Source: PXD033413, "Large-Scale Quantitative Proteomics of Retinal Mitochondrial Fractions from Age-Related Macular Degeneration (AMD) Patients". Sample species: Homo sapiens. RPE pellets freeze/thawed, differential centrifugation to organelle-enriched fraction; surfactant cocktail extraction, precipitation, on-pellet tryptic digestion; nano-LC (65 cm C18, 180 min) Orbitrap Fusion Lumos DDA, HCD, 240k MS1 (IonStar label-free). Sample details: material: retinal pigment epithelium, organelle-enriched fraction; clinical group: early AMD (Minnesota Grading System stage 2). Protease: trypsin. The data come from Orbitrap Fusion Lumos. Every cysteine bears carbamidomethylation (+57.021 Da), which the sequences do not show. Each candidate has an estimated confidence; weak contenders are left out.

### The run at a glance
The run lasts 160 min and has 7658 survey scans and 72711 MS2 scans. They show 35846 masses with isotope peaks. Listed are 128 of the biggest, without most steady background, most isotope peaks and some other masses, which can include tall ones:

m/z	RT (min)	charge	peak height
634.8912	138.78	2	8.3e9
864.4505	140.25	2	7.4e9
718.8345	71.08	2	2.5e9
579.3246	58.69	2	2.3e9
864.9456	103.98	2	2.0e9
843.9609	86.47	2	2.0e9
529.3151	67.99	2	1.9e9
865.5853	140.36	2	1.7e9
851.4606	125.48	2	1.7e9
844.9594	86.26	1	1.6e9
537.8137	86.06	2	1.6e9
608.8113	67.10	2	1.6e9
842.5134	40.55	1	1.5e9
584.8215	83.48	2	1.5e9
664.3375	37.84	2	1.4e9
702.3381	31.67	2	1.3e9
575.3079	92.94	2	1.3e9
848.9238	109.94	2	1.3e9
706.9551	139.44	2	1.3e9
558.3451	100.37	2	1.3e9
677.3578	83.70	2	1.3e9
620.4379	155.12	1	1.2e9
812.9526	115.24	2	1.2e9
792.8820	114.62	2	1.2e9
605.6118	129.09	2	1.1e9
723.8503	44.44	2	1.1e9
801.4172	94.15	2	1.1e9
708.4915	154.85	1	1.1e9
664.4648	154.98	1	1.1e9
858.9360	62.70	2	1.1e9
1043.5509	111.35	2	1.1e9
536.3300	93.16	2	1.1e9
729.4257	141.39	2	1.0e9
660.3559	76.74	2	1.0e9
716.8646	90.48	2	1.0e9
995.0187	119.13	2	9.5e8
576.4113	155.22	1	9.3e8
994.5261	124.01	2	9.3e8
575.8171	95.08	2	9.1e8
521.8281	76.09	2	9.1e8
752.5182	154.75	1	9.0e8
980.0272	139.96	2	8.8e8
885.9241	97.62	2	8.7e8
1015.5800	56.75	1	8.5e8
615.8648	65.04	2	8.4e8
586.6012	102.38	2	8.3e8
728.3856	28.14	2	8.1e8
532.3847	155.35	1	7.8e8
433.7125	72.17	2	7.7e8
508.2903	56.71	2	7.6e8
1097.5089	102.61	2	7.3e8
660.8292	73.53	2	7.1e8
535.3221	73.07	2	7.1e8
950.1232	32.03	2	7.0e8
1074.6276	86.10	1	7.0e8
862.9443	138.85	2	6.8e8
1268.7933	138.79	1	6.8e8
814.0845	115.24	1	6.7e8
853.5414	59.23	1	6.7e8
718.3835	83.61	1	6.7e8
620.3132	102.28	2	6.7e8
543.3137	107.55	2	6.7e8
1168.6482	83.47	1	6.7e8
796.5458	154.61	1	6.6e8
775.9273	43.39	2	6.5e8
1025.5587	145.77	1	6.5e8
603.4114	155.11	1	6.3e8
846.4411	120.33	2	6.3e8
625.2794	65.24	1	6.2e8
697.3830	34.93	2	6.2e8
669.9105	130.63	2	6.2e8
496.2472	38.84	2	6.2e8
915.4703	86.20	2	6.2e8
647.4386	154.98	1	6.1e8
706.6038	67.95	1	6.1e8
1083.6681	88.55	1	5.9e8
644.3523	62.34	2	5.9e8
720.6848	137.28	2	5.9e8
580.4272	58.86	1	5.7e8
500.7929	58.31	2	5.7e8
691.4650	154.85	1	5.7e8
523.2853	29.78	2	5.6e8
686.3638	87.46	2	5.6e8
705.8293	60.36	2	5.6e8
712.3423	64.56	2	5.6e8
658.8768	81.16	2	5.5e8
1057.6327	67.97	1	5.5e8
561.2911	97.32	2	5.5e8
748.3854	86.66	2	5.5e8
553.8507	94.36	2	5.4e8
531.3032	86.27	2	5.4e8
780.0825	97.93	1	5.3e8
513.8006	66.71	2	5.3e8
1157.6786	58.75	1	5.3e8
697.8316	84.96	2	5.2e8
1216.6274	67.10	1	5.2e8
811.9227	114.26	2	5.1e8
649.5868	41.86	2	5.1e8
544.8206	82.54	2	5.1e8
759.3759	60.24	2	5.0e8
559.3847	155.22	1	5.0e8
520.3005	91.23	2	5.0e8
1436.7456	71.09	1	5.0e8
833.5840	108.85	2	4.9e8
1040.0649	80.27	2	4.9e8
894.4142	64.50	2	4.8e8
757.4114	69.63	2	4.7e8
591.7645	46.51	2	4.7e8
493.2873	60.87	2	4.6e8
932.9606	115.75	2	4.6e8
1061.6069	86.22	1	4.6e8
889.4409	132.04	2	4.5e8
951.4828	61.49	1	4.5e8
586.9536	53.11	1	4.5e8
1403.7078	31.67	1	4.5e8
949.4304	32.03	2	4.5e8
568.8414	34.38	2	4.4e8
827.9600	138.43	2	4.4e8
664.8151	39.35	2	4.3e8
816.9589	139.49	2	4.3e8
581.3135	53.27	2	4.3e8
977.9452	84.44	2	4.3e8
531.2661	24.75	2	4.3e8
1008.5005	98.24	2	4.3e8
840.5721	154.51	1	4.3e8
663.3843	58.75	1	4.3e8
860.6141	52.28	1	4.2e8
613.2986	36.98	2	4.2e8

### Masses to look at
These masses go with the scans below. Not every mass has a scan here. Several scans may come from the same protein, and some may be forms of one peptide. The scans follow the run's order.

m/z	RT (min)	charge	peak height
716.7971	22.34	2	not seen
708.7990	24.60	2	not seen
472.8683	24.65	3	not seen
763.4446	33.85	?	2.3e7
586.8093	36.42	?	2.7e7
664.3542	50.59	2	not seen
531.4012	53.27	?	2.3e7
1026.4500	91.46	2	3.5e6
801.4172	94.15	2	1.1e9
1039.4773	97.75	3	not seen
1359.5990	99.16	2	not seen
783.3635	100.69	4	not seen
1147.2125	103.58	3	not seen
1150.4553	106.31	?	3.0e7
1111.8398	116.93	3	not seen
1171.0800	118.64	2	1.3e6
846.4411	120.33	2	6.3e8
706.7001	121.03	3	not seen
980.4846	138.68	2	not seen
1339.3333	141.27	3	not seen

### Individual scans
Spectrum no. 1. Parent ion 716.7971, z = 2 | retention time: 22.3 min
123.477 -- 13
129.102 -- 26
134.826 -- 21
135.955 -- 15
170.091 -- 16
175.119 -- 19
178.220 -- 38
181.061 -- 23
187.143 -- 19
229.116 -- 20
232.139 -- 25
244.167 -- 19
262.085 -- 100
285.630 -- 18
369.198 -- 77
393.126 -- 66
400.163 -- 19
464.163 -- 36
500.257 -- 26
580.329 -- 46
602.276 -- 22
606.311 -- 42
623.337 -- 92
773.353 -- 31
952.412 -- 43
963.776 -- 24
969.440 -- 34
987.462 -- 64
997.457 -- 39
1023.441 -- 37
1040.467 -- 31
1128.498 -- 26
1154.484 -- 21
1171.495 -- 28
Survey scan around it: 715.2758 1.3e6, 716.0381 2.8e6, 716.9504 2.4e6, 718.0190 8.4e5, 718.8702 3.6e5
Peak labels:
ion	m/z
y1 +R	175.119
y2 +G	232.139
y3 +H	369.198
y5 +PR[Deamidated]	623.337
y9	1040.467
b2 +NM[Oxidation]	262.085
b3 +M	393.126
b4 +A	464.163
y5-17	606.311
y8-17	952.412
y9-17	1023.441
y10-17	1154.484
b4-64	400.163
Suggested sequence: NM[Oxidation]MAACDPR[Deamidated]HGR (moderate, 70%); or other (very weak, 30%)

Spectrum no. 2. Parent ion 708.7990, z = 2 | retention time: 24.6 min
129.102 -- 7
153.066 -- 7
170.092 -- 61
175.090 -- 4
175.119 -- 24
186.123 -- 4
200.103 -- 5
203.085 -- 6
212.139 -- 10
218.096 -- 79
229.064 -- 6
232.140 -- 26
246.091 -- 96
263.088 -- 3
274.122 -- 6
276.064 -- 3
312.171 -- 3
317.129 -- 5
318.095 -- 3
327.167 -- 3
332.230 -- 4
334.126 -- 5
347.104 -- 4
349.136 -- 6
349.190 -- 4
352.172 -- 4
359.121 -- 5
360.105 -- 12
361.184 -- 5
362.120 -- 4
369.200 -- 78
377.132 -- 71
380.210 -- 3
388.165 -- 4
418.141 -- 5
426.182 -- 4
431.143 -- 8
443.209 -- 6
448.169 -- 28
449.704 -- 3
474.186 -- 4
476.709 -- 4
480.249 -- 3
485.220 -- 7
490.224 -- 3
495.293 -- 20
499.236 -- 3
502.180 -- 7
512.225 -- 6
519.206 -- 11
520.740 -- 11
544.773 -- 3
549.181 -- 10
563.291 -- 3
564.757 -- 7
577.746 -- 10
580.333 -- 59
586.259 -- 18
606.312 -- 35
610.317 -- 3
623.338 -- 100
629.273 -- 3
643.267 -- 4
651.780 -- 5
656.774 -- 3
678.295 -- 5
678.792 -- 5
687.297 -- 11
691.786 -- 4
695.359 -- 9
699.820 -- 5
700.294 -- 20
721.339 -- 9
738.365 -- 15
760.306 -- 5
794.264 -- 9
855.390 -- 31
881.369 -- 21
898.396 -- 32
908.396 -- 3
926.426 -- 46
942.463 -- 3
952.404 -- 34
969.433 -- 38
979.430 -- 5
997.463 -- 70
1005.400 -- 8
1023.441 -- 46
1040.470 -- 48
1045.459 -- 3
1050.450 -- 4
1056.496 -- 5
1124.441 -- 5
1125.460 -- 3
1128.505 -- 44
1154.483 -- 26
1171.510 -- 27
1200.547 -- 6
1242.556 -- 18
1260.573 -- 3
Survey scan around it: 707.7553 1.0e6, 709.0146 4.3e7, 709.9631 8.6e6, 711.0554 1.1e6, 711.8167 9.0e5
Peak labels:
ion	m/z
y1 +R	175.119
y2 +G	232.140
y3 +H	369.200
y5 +PR[Deamidated]	623.338
y6 +D	738.365
y7 +C	898.396
y7^2	449.704
y8 +A	969.433
y8^2	485.220
y9 +A	1040.470
y9^2	520.740
y10 +M	1171.510
y10^2	586.259
y11^2 +M	651.780
b2 +NM	246.091
b3 +M	377.132
b4 +A	448.169
b5 +A	519.206
b7 +CD	794.264
y3-17	352.172
y5-17	606.312
y6-17	721.339
y7-17	881.369
y8-17	952.404
y8-17^2	476.709
y9-17	1023.441
y9-17^2	512.225
y10-17	1154.483
y10-17^2	577.746
y11-17^2	643.267
b2-17	229.064
b3-18	359.121
b3-17	360.105
b4-17	431.143
b5-17	502.180
a2	218.096
a3	349.136
precursor-17^2	700.294
internal MA-28	175.090
internal MA	203.085
internal MM	263.088
internal MAA	274.122
internal CD	276.064
internal MMA	334.126
internal ACD	347.104
internal AACD	418.141
Suggested sequence: NMMAACDPR[Deamidated]HGR (strong, 90%)

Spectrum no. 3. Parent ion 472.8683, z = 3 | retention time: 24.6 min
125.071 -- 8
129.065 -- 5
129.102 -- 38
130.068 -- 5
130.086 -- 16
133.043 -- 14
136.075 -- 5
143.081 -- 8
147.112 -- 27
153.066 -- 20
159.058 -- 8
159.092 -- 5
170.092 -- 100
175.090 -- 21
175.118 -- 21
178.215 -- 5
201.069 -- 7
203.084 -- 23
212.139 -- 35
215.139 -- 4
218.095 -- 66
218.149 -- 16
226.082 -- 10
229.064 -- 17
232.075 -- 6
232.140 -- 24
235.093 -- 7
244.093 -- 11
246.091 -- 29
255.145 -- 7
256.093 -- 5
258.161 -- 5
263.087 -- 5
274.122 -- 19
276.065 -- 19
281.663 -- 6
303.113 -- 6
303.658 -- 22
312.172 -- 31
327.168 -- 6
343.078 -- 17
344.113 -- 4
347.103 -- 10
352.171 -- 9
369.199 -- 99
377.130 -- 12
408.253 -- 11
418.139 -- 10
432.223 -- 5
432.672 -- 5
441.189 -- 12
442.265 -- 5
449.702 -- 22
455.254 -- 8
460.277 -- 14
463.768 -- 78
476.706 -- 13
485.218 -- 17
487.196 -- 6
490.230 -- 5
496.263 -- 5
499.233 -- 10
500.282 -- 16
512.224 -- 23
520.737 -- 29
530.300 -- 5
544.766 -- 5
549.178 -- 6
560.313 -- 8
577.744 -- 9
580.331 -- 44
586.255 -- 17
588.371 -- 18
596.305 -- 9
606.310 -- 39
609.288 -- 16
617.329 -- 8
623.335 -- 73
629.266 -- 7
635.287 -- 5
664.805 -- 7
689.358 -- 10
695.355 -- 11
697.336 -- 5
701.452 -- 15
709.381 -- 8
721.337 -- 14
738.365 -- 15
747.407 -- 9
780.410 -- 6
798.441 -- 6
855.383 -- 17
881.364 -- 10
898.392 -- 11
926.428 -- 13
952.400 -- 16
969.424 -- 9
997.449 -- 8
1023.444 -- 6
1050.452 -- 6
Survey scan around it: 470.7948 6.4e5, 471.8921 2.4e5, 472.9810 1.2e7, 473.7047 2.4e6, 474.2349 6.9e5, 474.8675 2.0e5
Same neutral mass as scan 2, in a different charge state and at about the same time. Recurring here: scan 2's y5, y6, y7, y7^2, y8, y8^2, y9^2 and y10^2.
Peak labels:
ion	m/z
y1 +R	175.118
y2 +G	232.140
y3 +H	369.199
y5 +PR[Deamidated]	623.335
y5^2	312.172
y6 +D	738.365
y7 +C	898.392
y7^2	449.702
y8 +A	969.424
y8^2	485.218
y9^2 +A	520.737
y10^2 +M	586.255
b2 +NM	246.091
b3 +M	377.130
y3-17	352.171
y5-17	606.310
y5-17^2	303.658
y6-17	721.337
y7-17	881.364
y7-17^2	441.189
y8-17	952.400
y8-17^2	476.706
y9-17	1023.444
y9-17^2	512.224
y10-17^2	577.744
b2-17	229.064
a2	218.095
internal AA	143.081
internal MA-28	175.090
internal MA	203.084
internal AC	232.075
internal MM-28	235.093
internal PR[Deamidated]	255.145
internal MM	263.087
internal MAA	274.122
internal CD	276.065
internal AAC	303.113
internal ACD	347.103
internal AACD	418.139
immonium C(cam)	133.043
Suggested sequence: NMMAACDPR[Deamidated]HGR (strong, 90%)

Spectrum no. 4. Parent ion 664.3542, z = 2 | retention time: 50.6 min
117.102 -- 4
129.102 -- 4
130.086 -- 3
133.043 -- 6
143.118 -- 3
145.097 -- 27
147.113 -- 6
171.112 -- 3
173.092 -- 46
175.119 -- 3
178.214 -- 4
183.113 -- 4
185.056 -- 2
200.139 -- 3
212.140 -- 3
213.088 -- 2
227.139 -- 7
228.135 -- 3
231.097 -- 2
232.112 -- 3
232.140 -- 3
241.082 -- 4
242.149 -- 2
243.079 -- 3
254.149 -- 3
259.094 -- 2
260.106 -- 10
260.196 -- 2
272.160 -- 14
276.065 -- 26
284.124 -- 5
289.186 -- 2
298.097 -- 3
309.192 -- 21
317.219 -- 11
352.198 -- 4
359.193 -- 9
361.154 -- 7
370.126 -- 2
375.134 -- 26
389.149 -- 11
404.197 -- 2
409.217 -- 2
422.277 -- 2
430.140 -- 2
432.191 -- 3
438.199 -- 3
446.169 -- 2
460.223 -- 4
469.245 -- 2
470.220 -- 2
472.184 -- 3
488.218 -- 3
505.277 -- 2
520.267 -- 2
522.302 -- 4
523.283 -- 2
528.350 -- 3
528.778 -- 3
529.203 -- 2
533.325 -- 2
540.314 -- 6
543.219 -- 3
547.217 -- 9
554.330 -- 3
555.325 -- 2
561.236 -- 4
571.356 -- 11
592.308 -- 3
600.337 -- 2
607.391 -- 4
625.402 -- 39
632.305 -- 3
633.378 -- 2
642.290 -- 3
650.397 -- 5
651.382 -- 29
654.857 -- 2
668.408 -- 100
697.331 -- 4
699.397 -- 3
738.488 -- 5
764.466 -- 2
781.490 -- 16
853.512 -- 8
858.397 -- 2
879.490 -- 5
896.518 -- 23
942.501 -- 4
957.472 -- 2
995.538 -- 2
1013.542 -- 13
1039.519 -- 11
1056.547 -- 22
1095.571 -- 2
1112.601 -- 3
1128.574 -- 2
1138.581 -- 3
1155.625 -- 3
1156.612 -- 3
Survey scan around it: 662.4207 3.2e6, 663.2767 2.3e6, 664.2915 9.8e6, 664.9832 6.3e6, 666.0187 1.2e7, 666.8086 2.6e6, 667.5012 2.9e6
Peak labels:
ion	m/z
y1 +K	147.113
y2 +L	260.196
y3 +G	317.219
y5 +PR[Deamidated]	571.356
y6 +P	668.408
y7 +I	781.490
y8 +D	896.518
y9 +C	1056.547
y9^2	528.778
y10 +V	1155.625
b2 +TA	173.092
b3 +V	272.160
b4 +C	432.191
b5 +D	547.217
y1-18	129.102
y1-17	130.086
y5-17	554.330
y6-17	651.382
y7-17	764.466
y8-17	879.490
y9-17	1039.519
y9-17^2	520.267
y10-17	1138.581
b3-18	254.149
b5-18	529.203
b6-18	642.290
a2	145.097
a4	404.197
internal AV-28	143.118
internal AV	171.112
internal VC-28	232.112
internal VC	260.106
internal CD	276.065
internal PPR[Deamidated]	352.198
internal VCD	375.134
internal CDI	389.149
internal PPR[Deamidated]G	409.217
internal AVCD	446.169
internal VCDI	488.218
internal PPR[Deamidated]GL	522.302
immonium C(cam)	133.043
Suggested sequence: TAVCDIPPR[Deamidated]GLK (strong, 90%)

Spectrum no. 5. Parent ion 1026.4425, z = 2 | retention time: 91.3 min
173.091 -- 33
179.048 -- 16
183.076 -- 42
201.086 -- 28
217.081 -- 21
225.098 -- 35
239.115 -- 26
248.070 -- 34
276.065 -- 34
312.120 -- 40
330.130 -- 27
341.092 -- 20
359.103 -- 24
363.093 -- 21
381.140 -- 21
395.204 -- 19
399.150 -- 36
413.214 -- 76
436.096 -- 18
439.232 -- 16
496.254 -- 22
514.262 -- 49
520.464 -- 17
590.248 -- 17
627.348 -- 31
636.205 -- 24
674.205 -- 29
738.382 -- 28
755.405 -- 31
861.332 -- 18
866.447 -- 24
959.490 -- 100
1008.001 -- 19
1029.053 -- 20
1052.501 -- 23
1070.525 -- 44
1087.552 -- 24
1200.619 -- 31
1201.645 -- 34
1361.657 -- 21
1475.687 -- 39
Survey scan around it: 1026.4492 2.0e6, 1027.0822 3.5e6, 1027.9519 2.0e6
Peak labels:
ion	m/z
y4	413.214
y5 +T	514.262
y6 +L	627.348
y7 +Q	755.405
y9 +GF	959.490
y10 +Q	1087.552
y11 +L	1200.619
y13 +DC	1475.687
b2 +EA	201.086
b3 +E	330.130
y4-18	395.204
y5-18	496.254
y7-17	738.382
y10-17	1070.525
b2-18	183.076
b3-18	312.120
b4-18	399.150
b6-18	674.205
a2	173.091
internal ES	217.081
internal HS	225.098
internal TH	239.115
internal SC	248.070
internal CD	276.065
internal CDC	436.096
internal LTHS	439.232
Suggested sequence: EAESCDCLQGFQLTHSLG (very strong, 99%)

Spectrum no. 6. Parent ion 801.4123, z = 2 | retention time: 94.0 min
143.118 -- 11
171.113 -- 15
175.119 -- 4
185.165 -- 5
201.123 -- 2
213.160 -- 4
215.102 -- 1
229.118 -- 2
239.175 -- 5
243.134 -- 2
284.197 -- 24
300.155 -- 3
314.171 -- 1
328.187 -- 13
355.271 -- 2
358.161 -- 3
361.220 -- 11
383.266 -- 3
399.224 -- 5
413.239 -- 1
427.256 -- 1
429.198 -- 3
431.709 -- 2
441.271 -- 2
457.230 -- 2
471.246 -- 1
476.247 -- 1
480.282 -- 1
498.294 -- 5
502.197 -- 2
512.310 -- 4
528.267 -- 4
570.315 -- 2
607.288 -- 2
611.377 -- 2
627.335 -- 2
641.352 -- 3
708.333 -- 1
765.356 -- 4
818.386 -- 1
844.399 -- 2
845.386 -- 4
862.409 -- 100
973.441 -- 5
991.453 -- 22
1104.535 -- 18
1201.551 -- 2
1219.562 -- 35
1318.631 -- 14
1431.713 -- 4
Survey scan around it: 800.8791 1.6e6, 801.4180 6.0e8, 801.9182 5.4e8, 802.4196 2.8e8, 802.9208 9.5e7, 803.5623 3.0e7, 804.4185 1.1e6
Peak labels:
ion	m/z
y1 +R	175.119
y3 +SV	361.220
y4 +D	476.247
y5 +M	607.288
y6 +T	708.333
y7 +G	765.356
y8 +P	862.409
y8^2	431.709
y9 +E	991.453
y10 +L	1104.535
y11 +D	1219.562
y12 +V	1318.631
y13 +L	1431.713
b2 +AV	171.113
b3 +L	284.197
b4 +V	383.266
b5 +D	498.294
b6 +L	611.377
y8-18	844.399
y8-17	845.386
y9-18	973.441
y11-18	1201.551
b5-18	480.282
a2	143.118
a4	355.271
internal VL-28	185.165
internal DL-28	201.123
internal VL	213.160
internal VD	215.102
internal DL	229.118
internal LE	243.134
internal LVD	328.187
internal DLE	358.161
internal VLVD	427.256
internal LVDL	441.271
internal VDLE	457.230
internal PGTMD	502.197
Suggested sequence: AVLVDLEPGTMDSVR (very strong, 99%)

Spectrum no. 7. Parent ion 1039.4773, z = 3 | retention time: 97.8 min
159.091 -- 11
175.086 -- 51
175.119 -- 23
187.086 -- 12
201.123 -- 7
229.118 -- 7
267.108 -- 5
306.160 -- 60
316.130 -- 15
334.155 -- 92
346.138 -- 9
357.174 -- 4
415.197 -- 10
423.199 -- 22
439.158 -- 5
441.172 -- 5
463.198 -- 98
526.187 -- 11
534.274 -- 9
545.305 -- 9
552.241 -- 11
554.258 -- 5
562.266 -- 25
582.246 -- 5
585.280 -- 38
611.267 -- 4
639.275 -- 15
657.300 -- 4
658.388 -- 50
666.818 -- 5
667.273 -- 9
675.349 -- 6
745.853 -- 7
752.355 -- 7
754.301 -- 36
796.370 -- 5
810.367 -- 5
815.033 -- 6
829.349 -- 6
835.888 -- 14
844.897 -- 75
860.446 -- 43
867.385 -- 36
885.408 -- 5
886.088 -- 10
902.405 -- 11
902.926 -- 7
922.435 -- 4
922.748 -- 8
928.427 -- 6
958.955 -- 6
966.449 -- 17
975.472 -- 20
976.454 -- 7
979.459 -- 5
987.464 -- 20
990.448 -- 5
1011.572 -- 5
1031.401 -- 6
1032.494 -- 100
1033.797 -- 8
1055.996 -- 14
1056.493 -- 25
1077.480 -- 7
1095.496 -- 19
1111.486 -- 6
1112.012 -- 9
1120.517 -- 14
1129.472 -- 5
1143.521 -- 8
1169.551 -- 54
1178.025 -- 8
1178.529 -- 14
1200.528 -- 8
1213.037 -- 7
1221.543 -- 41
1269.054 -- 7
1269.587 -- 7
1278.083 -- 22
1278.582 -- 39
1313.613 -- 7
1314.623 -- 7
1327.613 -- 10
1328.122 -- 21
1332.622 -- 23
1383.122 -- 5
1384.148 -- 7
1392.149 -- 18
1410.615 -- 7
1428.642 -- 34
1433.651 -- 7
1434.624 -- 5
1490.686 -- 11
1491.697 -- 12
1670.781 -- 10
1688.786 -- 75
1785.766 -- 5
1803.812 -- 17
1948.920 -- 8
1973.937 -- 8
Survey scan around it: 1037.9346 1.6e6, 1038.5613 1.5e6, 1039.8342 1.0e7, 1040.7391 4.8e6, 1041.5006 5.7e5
Peak labels:
ion	m/z
y1 +R	175.119
y4 +QLE	545.305
y5 +L	658.388
y7 +SD	860.446
y8 +D	975.472
y9 +G	1032.494
y10 +H	1169.551
y10^2	585.280
y11 +Y	1332.622
y11^2	666.818
y12 +T	1433.651
y13 +G	1490.686
y13^2	745.853
y14^2 +T	796.370
y15 +P	1688.786
y15^2	844.897
y16 +D	1803.812
y16^2	902.405
y17^2 +I	958.955
y18 +G	1973.937
y18^2	987.464
y19^2 +H	1055.996
y20^2 +E	1120.517
y21^2 +D	1178.025
y22^2 +S	1221.543
y23^2 +I	1278.083
y24^2 +V	1327.613
y25^2 +E	1392.149
y25^3	928.427
b2 +FW	334.155
b3 +E	463.198
b4 +V	562.266
b5 +I	675.349
b9	1143.521
b10 +G	1200.528
b11 +I	1313.613
b12 +D	1428.642
y15-18	1670.781
y15-18^2	835.888
y20-17^2	1112.012
y22-17^2	1213.037
y25-18^2	1383.122
a2	306.160
a4	534.274
precursor-17^3	1033.797
internal IS	201.123
internal EV	229.118
internal EH	267.108
internal WE	316.130
internal DLQ	357.174
internal WEV	415.197
internal HGID	423.199
internal DEHG	439.158
internal PTGTYH	657.300
immonium W	159.091
y19^2+i	1056.493
y21^2+i	1178.529
y23^2+i	1278.582
b11+i	1314.623
y24^2+i	1328.122
y13+i	1491.697
Suggested sequence: FWEVISDEHGIDPTGTYHGDSDLQLER (very strong, 99%)

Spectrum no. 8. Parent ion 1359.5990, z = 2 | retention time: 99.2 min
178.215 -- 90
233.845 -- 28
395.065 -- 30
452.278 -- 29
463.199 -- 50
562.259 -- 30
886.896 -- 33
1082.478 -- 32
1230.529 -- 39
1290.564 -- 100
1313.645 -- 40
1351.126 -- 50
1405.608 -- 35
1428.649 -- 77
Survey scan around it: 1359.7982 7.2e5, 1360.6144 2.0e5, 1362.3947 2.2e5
Against scan 7, this peptide measures about 398.23 Da lighter. Shared peaks include scan 7's b3 and b12. Shifted by that mass: that scan's y15 to 1290.564 (y12 here).
Peak labels:
ion	m/z
y12	1290.564
b3 +FWE	463.199
b12	1428.649
Suggested sequence: FWEVISDEHGIDPTGTYHGDSDLQ (weak, 60%); or other (weak, 40%)

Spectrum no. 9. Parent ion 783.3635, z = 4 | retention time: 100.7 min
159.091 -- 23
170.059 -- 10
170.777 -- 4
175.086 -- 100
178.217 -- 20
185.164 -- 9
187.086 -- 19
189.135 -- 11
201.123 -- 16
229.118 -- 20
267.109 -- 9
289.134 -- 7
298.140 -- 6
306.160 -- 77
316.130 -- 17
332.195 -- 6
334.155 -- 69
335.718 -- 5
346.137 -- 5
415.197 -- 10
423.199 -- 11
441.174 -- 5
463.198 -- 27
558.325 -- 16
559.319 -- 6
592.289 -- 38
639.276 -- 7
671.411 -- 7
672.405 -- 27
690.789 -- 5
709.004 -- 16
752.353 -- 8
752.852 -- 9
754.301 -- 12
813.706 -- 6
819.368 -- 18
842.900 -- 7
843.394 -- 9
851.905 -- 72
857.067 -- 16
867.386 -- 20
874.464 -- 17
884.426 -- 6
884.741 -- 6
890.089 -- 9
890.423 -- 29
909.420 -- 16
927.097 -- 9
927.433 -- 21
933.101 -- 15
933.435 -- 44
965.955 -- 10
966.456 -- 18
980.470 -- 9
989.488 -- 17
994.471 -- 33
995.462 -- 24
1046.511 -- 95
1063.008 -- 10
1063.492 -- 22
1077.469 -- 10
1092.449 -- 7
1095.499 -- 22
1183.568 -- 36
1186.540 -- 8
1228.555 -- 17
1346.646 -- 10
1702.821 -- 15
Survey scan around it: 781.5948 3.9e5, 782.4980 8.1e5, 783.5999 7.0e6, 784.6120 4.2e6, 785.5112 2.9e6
Against scan 7, the neutral mass is about 14.01 Da heavier. Recurring here: scan 7's b2 and b3. Moved by the same mass: scan 7's y1 to 189.135, y4 to 559.319, y5 to 672.405, y7 to 874.464, y8 to 989.488.
Peak labels:
ion	m/z
y1 +R[Methyl]	189.135
y4 +QLE	559.319
y5 +L	672.405
y7 +SD	874.464
y8 +D	989.488
y9 +G	1046.511
y10 +H	1183.568
y10^2	592.289
y11 +Y	1346.646
y13^2 +GT	752.852
y15 +PT	1702.821
y15^2	851.905
y16^2 +D	909.420
y17^2 +I	965.955
y18^2 +G	994.471
y19^2 +H	1063.008
y19^3	709.004
y22^2 +SDE	1228.555
y22^3	819.368
y23^3 +I	857.067
y24^3 +V	890.089
y25^3 +E	933.101
b2 +FW	334.155
b3 +E	463.198
y15-18^2	842.900
y15-17^2	843.394
a2	306.160
internal IS	201.123
internal EV	229.118
internal EH	267.109
internal WE	316.130
internal WEV	415.197
internal HGID	423.199
immonium W	159.091
y25^3+i	933.435
y17^2+i	966.456
Suggested sequence: FWEVISDEHGIDPTGTYHGDSDLQLER[Methyl] (moderate, 80%); or FWEVISDEHGIDPTGTYHGDSDLQLE[Methyl]R (very weak, 10%)

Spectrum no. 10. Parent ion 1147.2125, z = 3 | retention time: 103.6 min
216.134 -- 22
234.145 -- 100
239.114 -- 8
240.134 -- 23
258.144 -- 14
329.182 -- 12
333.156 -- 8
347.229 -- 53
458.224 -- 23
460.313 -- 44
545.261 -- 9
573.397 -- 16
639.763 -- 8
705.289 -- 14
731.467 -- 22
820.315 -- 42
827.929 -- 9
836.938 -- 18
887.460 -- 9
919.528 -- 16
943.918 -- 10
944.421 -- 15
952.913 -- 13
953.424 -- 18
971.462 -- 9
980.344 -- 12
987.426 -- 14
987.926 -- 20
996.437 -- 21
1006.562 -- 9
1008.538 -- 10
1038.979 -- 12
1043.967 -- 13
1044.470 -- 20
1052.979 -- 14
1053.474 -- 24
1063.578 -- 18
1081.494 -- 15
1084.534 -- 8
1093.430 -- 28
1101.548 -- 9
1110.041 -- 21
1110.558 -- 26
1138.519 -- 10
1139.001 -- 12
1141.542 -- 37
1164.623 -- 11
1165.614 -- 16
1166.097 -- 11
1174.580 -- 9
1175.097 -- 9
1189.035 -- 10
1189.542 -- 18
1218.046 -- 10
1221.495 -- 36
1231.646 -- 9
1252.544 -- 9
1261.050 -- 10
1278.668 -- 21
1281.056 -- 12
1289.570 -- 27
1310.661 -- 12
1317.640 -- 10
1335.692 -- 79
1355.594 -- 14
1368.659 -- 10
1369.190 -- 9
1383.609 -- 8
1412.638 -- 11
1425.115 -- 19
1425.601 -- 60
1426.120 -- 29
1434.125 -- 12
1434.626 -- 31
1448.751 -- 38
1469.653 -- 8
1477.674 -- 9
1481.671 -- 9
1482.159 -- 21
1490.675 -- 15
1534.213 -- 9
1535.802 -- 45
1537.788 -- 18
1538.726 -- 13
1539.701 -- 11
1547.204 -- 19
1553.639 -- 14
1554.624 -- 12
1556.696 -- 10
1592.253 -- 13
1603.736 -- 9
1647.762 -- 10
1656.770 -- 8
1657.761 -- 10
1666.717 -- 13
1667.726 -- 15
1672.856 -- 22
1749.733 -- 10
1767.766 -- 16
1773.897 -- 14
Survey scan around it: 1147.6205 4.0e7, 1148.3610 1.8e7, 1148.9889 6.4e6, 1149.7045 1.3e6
Peak labels:
ion	m/z
y2 +SK	234.145
y3 +I	347.229
y4 +L	460.313
y5 +L	573.397
y7 +GT	731.467
y9 +GM	919.528
y10 +S	1006.562
y11 +G	1063.578
y12 +T	1164.623
y14 +GG	1278.668
y15 +G	1335.692
y16 +L	1448.751
y17 +S	1535.802
y18 +H	1672.856
y18^2	836.938
y19 +T	1773.897
y19^2	887.460
y26^2	1310.661
b2 +KE	258.144
b3 +A	329.182
b4 +E	458.224
b5 +S	545.261
b6 +C	705.289
b7 +D	820.315
b8 +C	980.344
b9 +L	1093.430
b10 +Q	1221.495
b11^2 +G	639.763
b12 +F	1425.601
b13 +Q	1553.639
b14 +L	1666.717
b15 +T	1767.766
b16^2 +H	952.913
b17^2 +S	996.437
b18^2 +L	1052.979
b19^2 +G	1081.494
b21^2 +GG	1138.519
b22^2 +T	1189.035
b24^2 +GS	1261.050
b25^2 +G	1289.570
b27^2 +MG	1383.609
b28^2 +T	1434.125
b29^2 +L	1490.675
b30^2 +L	1547.204
b31^2 +I	1603.736
y2-18	216.134
y18-18^2	827.929
y23-17^2	1101.548
y24-17^2	1165.614
y32-17^2	1647.762
b2-18	240.134
b15-18	1749.733
b16-18^2	943.918
b16-17^2	944.421
b17-18^2	987.426
b17-17^2	987.926
b18-18^2	1043.967
b18-17^2	1044.470
b24-17^2	1252.544
b25-17^2	1281.056
b28-18^2	1425.115
b29-18^2	1481.671
b29-17^2	1482.159
precursor-17^3	1141.542
internal TH	239.114
internal QGF	333.156
b18^2+i	1053.474
b22^2+i	1189.542
b28^2+i	1434.626
b14+i	1667.726
Suggested sequence: KEAESCDCLQGFQLTHSLGGGTGSGMGTLLISK (moderate, 65%); or KEAESCDCLQGFQLTHSLGGGTGSGMGTLLLSK (very weak, 30%)

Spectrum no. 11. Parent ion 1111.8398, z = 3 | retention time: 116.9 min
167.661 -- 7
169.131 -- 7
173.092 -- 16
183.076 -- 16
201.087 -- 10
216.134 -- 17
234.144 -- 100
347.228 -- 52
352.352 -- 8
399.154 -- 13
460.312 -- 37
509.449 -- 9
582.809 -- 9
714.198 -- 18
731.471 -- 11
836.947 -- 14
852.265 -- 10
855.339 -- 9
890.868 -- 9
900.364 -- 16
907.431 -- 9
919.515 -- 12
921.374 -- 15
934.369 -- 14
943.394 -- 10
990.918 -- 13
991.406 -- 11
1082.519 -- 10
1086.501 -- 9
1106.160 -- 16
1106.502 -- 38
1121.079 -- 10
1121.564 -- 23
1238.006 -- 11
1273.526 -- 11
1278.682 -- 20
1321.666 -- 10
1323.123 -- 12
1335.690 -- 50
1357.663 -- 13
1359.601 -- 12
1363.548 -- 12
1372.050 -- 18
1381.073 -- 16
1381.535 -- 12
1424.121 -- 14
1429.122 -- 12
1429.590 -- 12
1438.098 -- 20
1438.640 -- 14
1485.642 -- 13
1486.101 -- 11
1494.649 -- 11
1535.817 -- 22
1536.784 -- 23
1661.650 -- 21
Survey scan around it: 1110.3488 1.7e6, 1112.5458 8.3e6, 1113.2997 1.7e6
Peak labels: no ion series assigned
Suggested sequence: no reliable match

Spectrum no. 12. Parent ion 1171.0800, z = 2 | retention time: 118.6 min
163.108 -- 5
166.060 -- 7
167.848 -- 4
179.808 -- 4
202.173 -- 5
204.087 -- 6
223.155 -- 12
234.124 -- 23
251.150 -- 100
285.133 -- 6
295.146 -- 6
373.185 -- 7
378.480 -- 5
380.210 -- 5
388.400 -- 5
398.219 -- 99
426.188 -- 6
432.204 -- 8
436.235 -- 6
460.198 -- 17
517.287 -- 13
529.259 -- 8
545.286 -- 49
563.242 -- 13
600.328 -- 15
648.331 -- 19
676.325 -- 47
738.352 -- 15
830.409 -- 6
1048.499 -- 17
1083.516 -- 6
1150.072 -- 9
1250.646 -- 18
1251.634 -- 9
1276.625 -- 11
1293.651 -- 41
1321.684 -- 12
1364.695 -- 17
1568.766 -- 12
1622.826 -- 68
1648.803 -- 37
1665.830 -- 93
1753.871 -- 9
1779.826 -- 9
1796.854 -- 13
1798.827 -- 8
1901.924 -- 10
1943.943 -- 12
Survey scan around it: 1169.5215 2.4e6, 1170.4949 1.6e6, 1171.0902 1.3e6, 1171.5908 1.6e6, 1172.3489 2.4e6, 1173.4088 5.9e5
Peak labels:
ion	m/z
y6	738.352
y9 +TSR[Deamidated]	1083.516
y11 +PL	1293.651
y12 +A	1364.695
y14 +GF	1568.766
y15 +P	1665.830
y16 +M	1796.854
y17 +F	1943.943
b2 +LH	251.150
b3 +F	398.219
b4 +F	545.286
b5 +M	676.325
b7 +PG	830.409
b9 +FA	1048.499
y11-17	1276.625
y15-17	1648.803
y16-17	1779.826
b3-18	380.210
a2	223.155
a4	517.287
a5	648.331
internal HF	285.133
internal FF	295.146
internal PGFA	373.185
internal HFF	432.204
internal HFFM	563.242
Suggested sequence: LHFFMPGFAPLTSR[Deamidated]GSQQYR (strong, 90%)

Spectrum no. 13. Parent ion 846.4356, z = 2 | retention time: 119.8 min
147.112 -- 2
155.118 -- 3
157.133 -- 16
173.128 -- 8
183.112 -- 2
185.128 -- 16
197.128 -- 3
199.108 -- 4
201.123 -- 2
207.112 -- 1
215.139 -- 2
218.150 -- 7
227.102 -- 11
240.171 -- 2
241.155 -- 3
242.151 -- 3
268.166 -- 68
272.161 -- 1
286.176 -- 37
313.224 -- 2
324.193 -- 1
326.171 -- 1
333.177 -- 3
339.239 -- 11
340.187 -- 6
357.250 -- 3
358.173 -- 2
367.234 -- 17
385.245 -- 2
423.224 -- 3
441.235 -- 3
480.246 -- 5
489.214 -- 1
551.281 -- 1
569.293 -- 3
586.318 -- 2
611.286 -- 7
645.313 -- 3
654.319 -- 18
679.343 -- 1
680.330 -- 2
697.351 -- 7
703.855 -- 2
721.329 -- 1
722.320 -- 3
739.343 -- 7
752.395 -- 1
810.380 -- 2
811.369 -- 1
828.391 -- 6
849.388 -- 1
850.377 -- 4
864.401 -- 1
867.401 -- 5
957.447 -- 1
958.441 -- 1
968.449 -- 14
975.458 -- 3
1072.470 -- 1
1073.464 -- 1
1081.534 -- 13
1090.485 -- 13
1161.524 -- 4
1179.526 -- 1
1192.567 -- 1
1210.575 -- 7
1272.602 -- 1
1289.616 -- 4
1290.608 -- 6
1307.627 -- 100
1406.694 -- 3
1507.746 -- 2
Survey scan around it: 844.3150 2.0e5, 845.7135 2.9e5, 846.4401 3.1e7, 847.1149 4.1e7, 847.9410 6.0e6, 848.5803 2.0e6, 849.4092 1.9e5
Peak labels:
ion	m/z
y1 +K	147.112
y2 +A	218.150
y3 +D	333.177
y4 +F	480.246
y5 +M	611.286
y6 +Q	739.343
y7 +Q	867.401
y8 +T	968.449
y9 +L	1081.534
y10 +E	1210.575
y11 +P	1307.627
y11^2	654.319
y12 +V	1406.694
y12^2	703.855
y13 +T	1507.746
b2 +AL	185.128
b3 +T	286.176
b4 +V	385.245
y2-17	201.123
y6-18	721.329
y6-17	722.320
y7-18	849.388
y7-17	850.377
y10-18	1192.567
y11-18	1289.616
y11-17	1290.608
y11-18^2	645.313
b3-18	268.166
b4-18	367.234
a2	157.133
a4	357.250
internal VP	197.128
internal PE-28	199.108
internal LT	215.139
internal PE	227.102
internal VPE	326.171
internal PEL	340.187
internal TQQ	358.173
internal PELT	441.235
internal TQQM	489.214
internal PELTQ	569.293
internal PELTQQ	697.351
Suggested sequence: ALTVPELTQQMFDAK (very strong, 99%)

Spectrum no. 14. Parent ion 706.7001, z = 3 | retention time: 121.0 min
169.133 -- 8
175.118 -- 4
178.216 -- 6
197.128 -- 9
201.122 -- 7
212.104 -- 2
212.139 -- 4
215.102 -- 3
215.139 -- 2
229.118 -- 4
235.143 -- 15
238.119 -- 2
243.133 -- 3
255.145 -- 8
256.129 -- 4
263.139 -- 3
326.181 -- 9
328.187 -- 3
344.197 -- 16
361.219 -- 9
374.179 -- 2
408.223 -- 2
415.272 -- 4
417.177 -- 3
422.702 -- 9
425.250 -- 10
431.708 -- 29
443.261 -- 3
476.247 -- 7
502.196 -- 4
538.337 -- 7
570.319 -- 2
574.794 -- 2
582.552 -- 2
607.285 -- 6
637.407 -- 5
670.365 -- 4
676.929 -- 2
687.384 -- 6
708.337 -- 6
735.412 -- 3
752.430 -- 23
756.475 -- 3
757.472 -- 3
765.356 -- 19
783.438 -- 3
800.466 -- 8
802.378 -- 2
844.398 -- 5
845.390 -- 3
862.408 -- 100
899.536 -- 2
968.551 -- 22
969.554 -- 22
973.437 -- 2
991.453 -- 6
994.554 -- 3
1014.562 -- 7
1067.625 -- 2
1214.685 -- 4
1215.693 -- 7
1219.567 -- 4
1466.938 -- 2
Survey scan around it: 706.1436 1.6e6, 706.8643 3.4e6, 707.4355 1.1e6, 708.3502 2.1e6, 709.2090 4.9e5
Against scan 6, this peptide measures about 516.27 Da heavier. The peaks in common include scan 6's y4, y5, y6, y7, y8, y8^2, y9 and y11. Shifted by that mass: that scan's b2 to 687.384 (b6 here), b3 to 800.466 (b7 here), b4 to 899.536 (b8 here), b5 to 1014.562 (b9 here).
Peak labels:
ion	m/z
y1 +R	175.118
y3 +SV	361.219
y4 +D	476.247
y5 +M	607.285
y6 +T	708.337
y7 +G	765.356
y8 +P	862.408
y8^2	431.708
y9 +E	991.453
y11 +DL	1219.567
b2 +YV	263.139
b6	687.384
b6^2	344.197
b7 +L	800.466
b8 +V	899.536
b9 +D	1014.562
y7-18^2	374.179
y8-18	844.398
y8-17	845.390
y8-18^2	422.702
y9-18	973.437
b7-17	783.438
a2	235.143
internal VP-28	169.133
internal VP	197.128
internal DL-28	201.122
internal VD	215.102
internal LE-28	215.139
internal DL	229.118
internal PGT-18	238.119
internal LE	243.133
internal PR[Deamidated]	255.145
internal PGT	256.129
internal PR[Deamidated]A	326.181
internal LVD	328.187
internal VPR[Deamidated]A	425.250
internal PGTMD	502.196
internal PR[Deamidated]AVL	538.337
internal PR[Deamidated]AVLV	637.407
Suggested sequence: YVPR[Deamidated]AVLVDLEPGTMDSVR (strong, 85%); or other (very weak, 15%)

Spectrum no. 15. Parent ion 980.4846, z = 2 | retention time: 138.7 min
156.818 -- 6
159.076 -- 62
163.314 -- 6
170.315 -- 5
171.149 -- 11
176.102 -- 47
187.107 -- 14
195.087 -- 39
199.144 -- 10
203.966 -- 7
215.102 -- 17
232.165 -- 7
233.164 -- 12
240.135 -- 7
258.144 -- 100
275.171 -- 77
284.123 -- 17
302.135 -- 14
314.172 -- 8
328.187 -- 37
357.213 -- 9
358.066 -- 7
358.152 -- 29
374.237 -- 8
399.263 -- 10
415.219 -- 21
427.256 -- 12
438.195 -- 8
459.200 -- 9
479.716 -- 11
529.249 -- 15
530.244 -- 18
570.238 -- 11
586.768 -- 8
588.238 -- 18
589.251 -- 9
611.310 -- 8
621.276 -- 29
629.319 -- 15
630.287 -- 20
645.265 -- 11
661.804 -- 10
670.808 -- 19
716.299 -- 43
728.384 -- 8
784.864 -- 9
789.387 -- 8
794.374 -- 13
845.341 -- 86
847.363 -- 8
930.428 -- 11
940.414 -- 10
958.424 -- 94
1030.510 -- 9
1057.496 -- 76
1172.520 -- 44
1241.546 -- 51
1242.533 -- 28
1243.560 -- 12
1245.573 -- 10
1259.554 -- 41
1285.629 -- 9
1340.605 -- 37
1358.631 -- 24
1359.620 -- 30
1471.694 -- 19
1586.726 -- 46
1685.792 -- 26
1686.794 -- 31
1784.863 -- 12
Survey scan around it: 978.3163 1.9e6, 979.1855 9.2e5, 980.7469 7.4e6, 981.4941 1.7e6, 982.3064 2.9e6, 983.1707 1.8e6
Peak labels:
ion	m/z
y1 +R[Deamidated]	176.102
y2 +V	275.171
y3 +V	374.237
b2 +GH	195.087
b3 +Y	358.152
b4 +T	459.200
b5 +E	588.238
b6 +G	645.265
b7 +A	716.299
b8 +E	845.341
b9 +L	958.424
b9^2	479.716
b10 +V	1057.496
b10^2	529.249
b11 +D	1172.520
b11^2	586.768
b12 +S	1259.554
b12^2	630.287
b13 +V	1358.631
b14 +L	1471.694
b15 +D	1586.726
b16 +V	1685.792
b17 +V	1784.863
y1-17	159.076
y2-17	258.144
y3-17	357.213
b5-18	570.238
b9-18	940.414
b12-18	1241.546
b12-18^2	621.276
b13-18	1340.605
b13-18^2	670.808
b15-18^2	784.864
a9	930.428
internal VV-28	171.149
internal SV	187.107
internal VV	199.144
internal VD	215.102
internal VDS-18	284.123
internal VDS	302.135
internal AEL	314.172
internal LVD	328.187
internal LVDS	415.219
internal VLDV	427.256
b16+i	1686.794
Suggested sequence: GHYTEGAELVDSVLDVVR[Deamidated] (strong, 90%)

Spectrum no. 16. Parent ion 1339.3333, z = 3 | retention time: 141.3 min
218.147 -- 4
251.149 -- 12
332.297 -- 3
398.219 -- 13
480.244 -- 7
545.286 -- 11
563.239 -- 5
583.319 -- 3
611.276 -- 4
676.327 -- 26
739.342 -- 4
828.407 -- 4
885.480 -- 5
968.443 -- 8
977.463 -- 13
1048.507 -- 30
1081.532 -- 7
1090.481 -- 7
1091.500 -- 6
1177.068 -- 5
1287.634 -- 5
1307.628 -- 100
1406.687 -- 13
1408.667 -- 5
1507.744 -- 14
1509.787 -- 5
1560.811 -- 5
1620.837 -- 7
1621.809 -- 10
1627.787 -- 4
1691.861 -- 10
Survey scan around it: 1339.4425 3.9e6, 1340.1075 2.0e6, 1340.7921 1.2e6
Peak labels:
ion	m/z
y2 +AK	218.147
y4 +FD	480.244
y6 +QM	739.342
y8 +TQ	968.443
y9 +L	1081.532
y11 +PE	1307.628
y12 +V	1406.687
y13 +T	1507.744
y14 +L	1620.837
y15 +A	1691.861
b2 +LH	251.149
b3 +F	398.219
b4 +F	545.286
b5 +M	676.327
b8 +PGF	977.463
b9 +A	1048.507
internal HFFM	563.239
internal PGFAPL	583.319
Suggested sequence: LHFFMPGFAPLTSRGSQQ[Deamidated]YRALTVPELTQQMFDAK as its M+2 isotope (very weak, 35%); or LHFFMPGFAPLTSRGSQ[Deamidated]QYRALTVPELTQQMFDAK as its M+2 isotope (very weak, 35%); or LHFFMPGFAPLTSRGSQQYRALTVPELTQQMFDAK as its M+3 isotope (very weak, 20%)

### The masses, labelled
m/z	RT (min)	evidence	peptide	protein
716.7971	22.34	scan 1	NM[Oxidation]MAACDPR[Deamidated]HGR (uncertain)	TUBB4B (or a close relative), if the peptide is right
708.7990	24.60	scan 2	NMMAACDPR[Deamidated]HGR	TUBB4B (or a close relative)
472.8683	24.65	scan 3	NMMAACDPR[Deamidated]HGR	TUBB4B (or a close relative)
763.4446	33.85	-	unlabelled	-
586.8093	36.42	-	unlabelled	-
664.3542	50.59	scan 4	TAVCDIPPR[Deamidated]GLK	TUBB4B (or a close relative)
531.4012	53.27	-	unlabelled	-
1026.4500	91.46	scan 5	EAESCDCLQGFQLTHSLG	TUBB4B (or a close relative)
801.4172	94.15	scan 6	AVLVDLEPGTMDSVR	TUBB4B (or a close relative)
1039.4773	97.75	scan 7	FWEVISDEHGIDPTGTYHGDSDLQLER	TUBB4B (or a close relative)
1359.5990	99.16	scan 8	FWEVISDEHGIDPTGTYHGDSDLQ (uncertain)	TUBB4B (or a close relative), if the peptide is right
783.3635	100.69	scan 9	FWEVISDEHGIDPTGTYHGDSDLQLER[Methyl] (site uncertain)	TUBB4B (or a close relative)
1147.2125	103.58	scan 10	KEAESCDCLQGFQLTHSLGGGTGSGMGTLLISK (I or L uncertain)	TUBB4B (or a close relative)
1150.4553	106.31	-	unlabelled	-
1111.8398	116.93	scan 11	unlabelled	-
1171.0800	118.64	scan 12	LHFFMPGFAPLTSR[Deamidated]GSQQYR	TUBB4B (or a close relative)
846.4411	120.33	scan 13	ALTVPELTQQMFDAK	TUBB4B (or a close relative)
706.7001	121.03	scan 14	YVPR[Deamidated]AVLVDLEPGTMDSVR	TUBB4B (or a close relative)
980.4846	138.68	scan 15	GHYTEGAELVDSVLDVVR[Deamidated]	TUBB4B (or a close relative)
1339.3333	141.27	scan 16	LHFFMPGFAPLTSRGSQQ[Deamidated]YRALTVPELTQQMFDAK as its M+2 isotope (uncertain)	TUBB4B (or a close relative)

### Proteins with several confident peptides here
- Scans 2, 3, 4, 5, 6, 7, 9, 10, 12, 13, 14, 15 and 16: 11 peptides of Tubulin beta-4B chain (TUBB4B, P68371). These scans cover residues 20-46, 59-77, 104-154, 263-309 and 351-362 of its 445 residues. Each could also come from a close relative. Scans 1 and 8 may belong here too.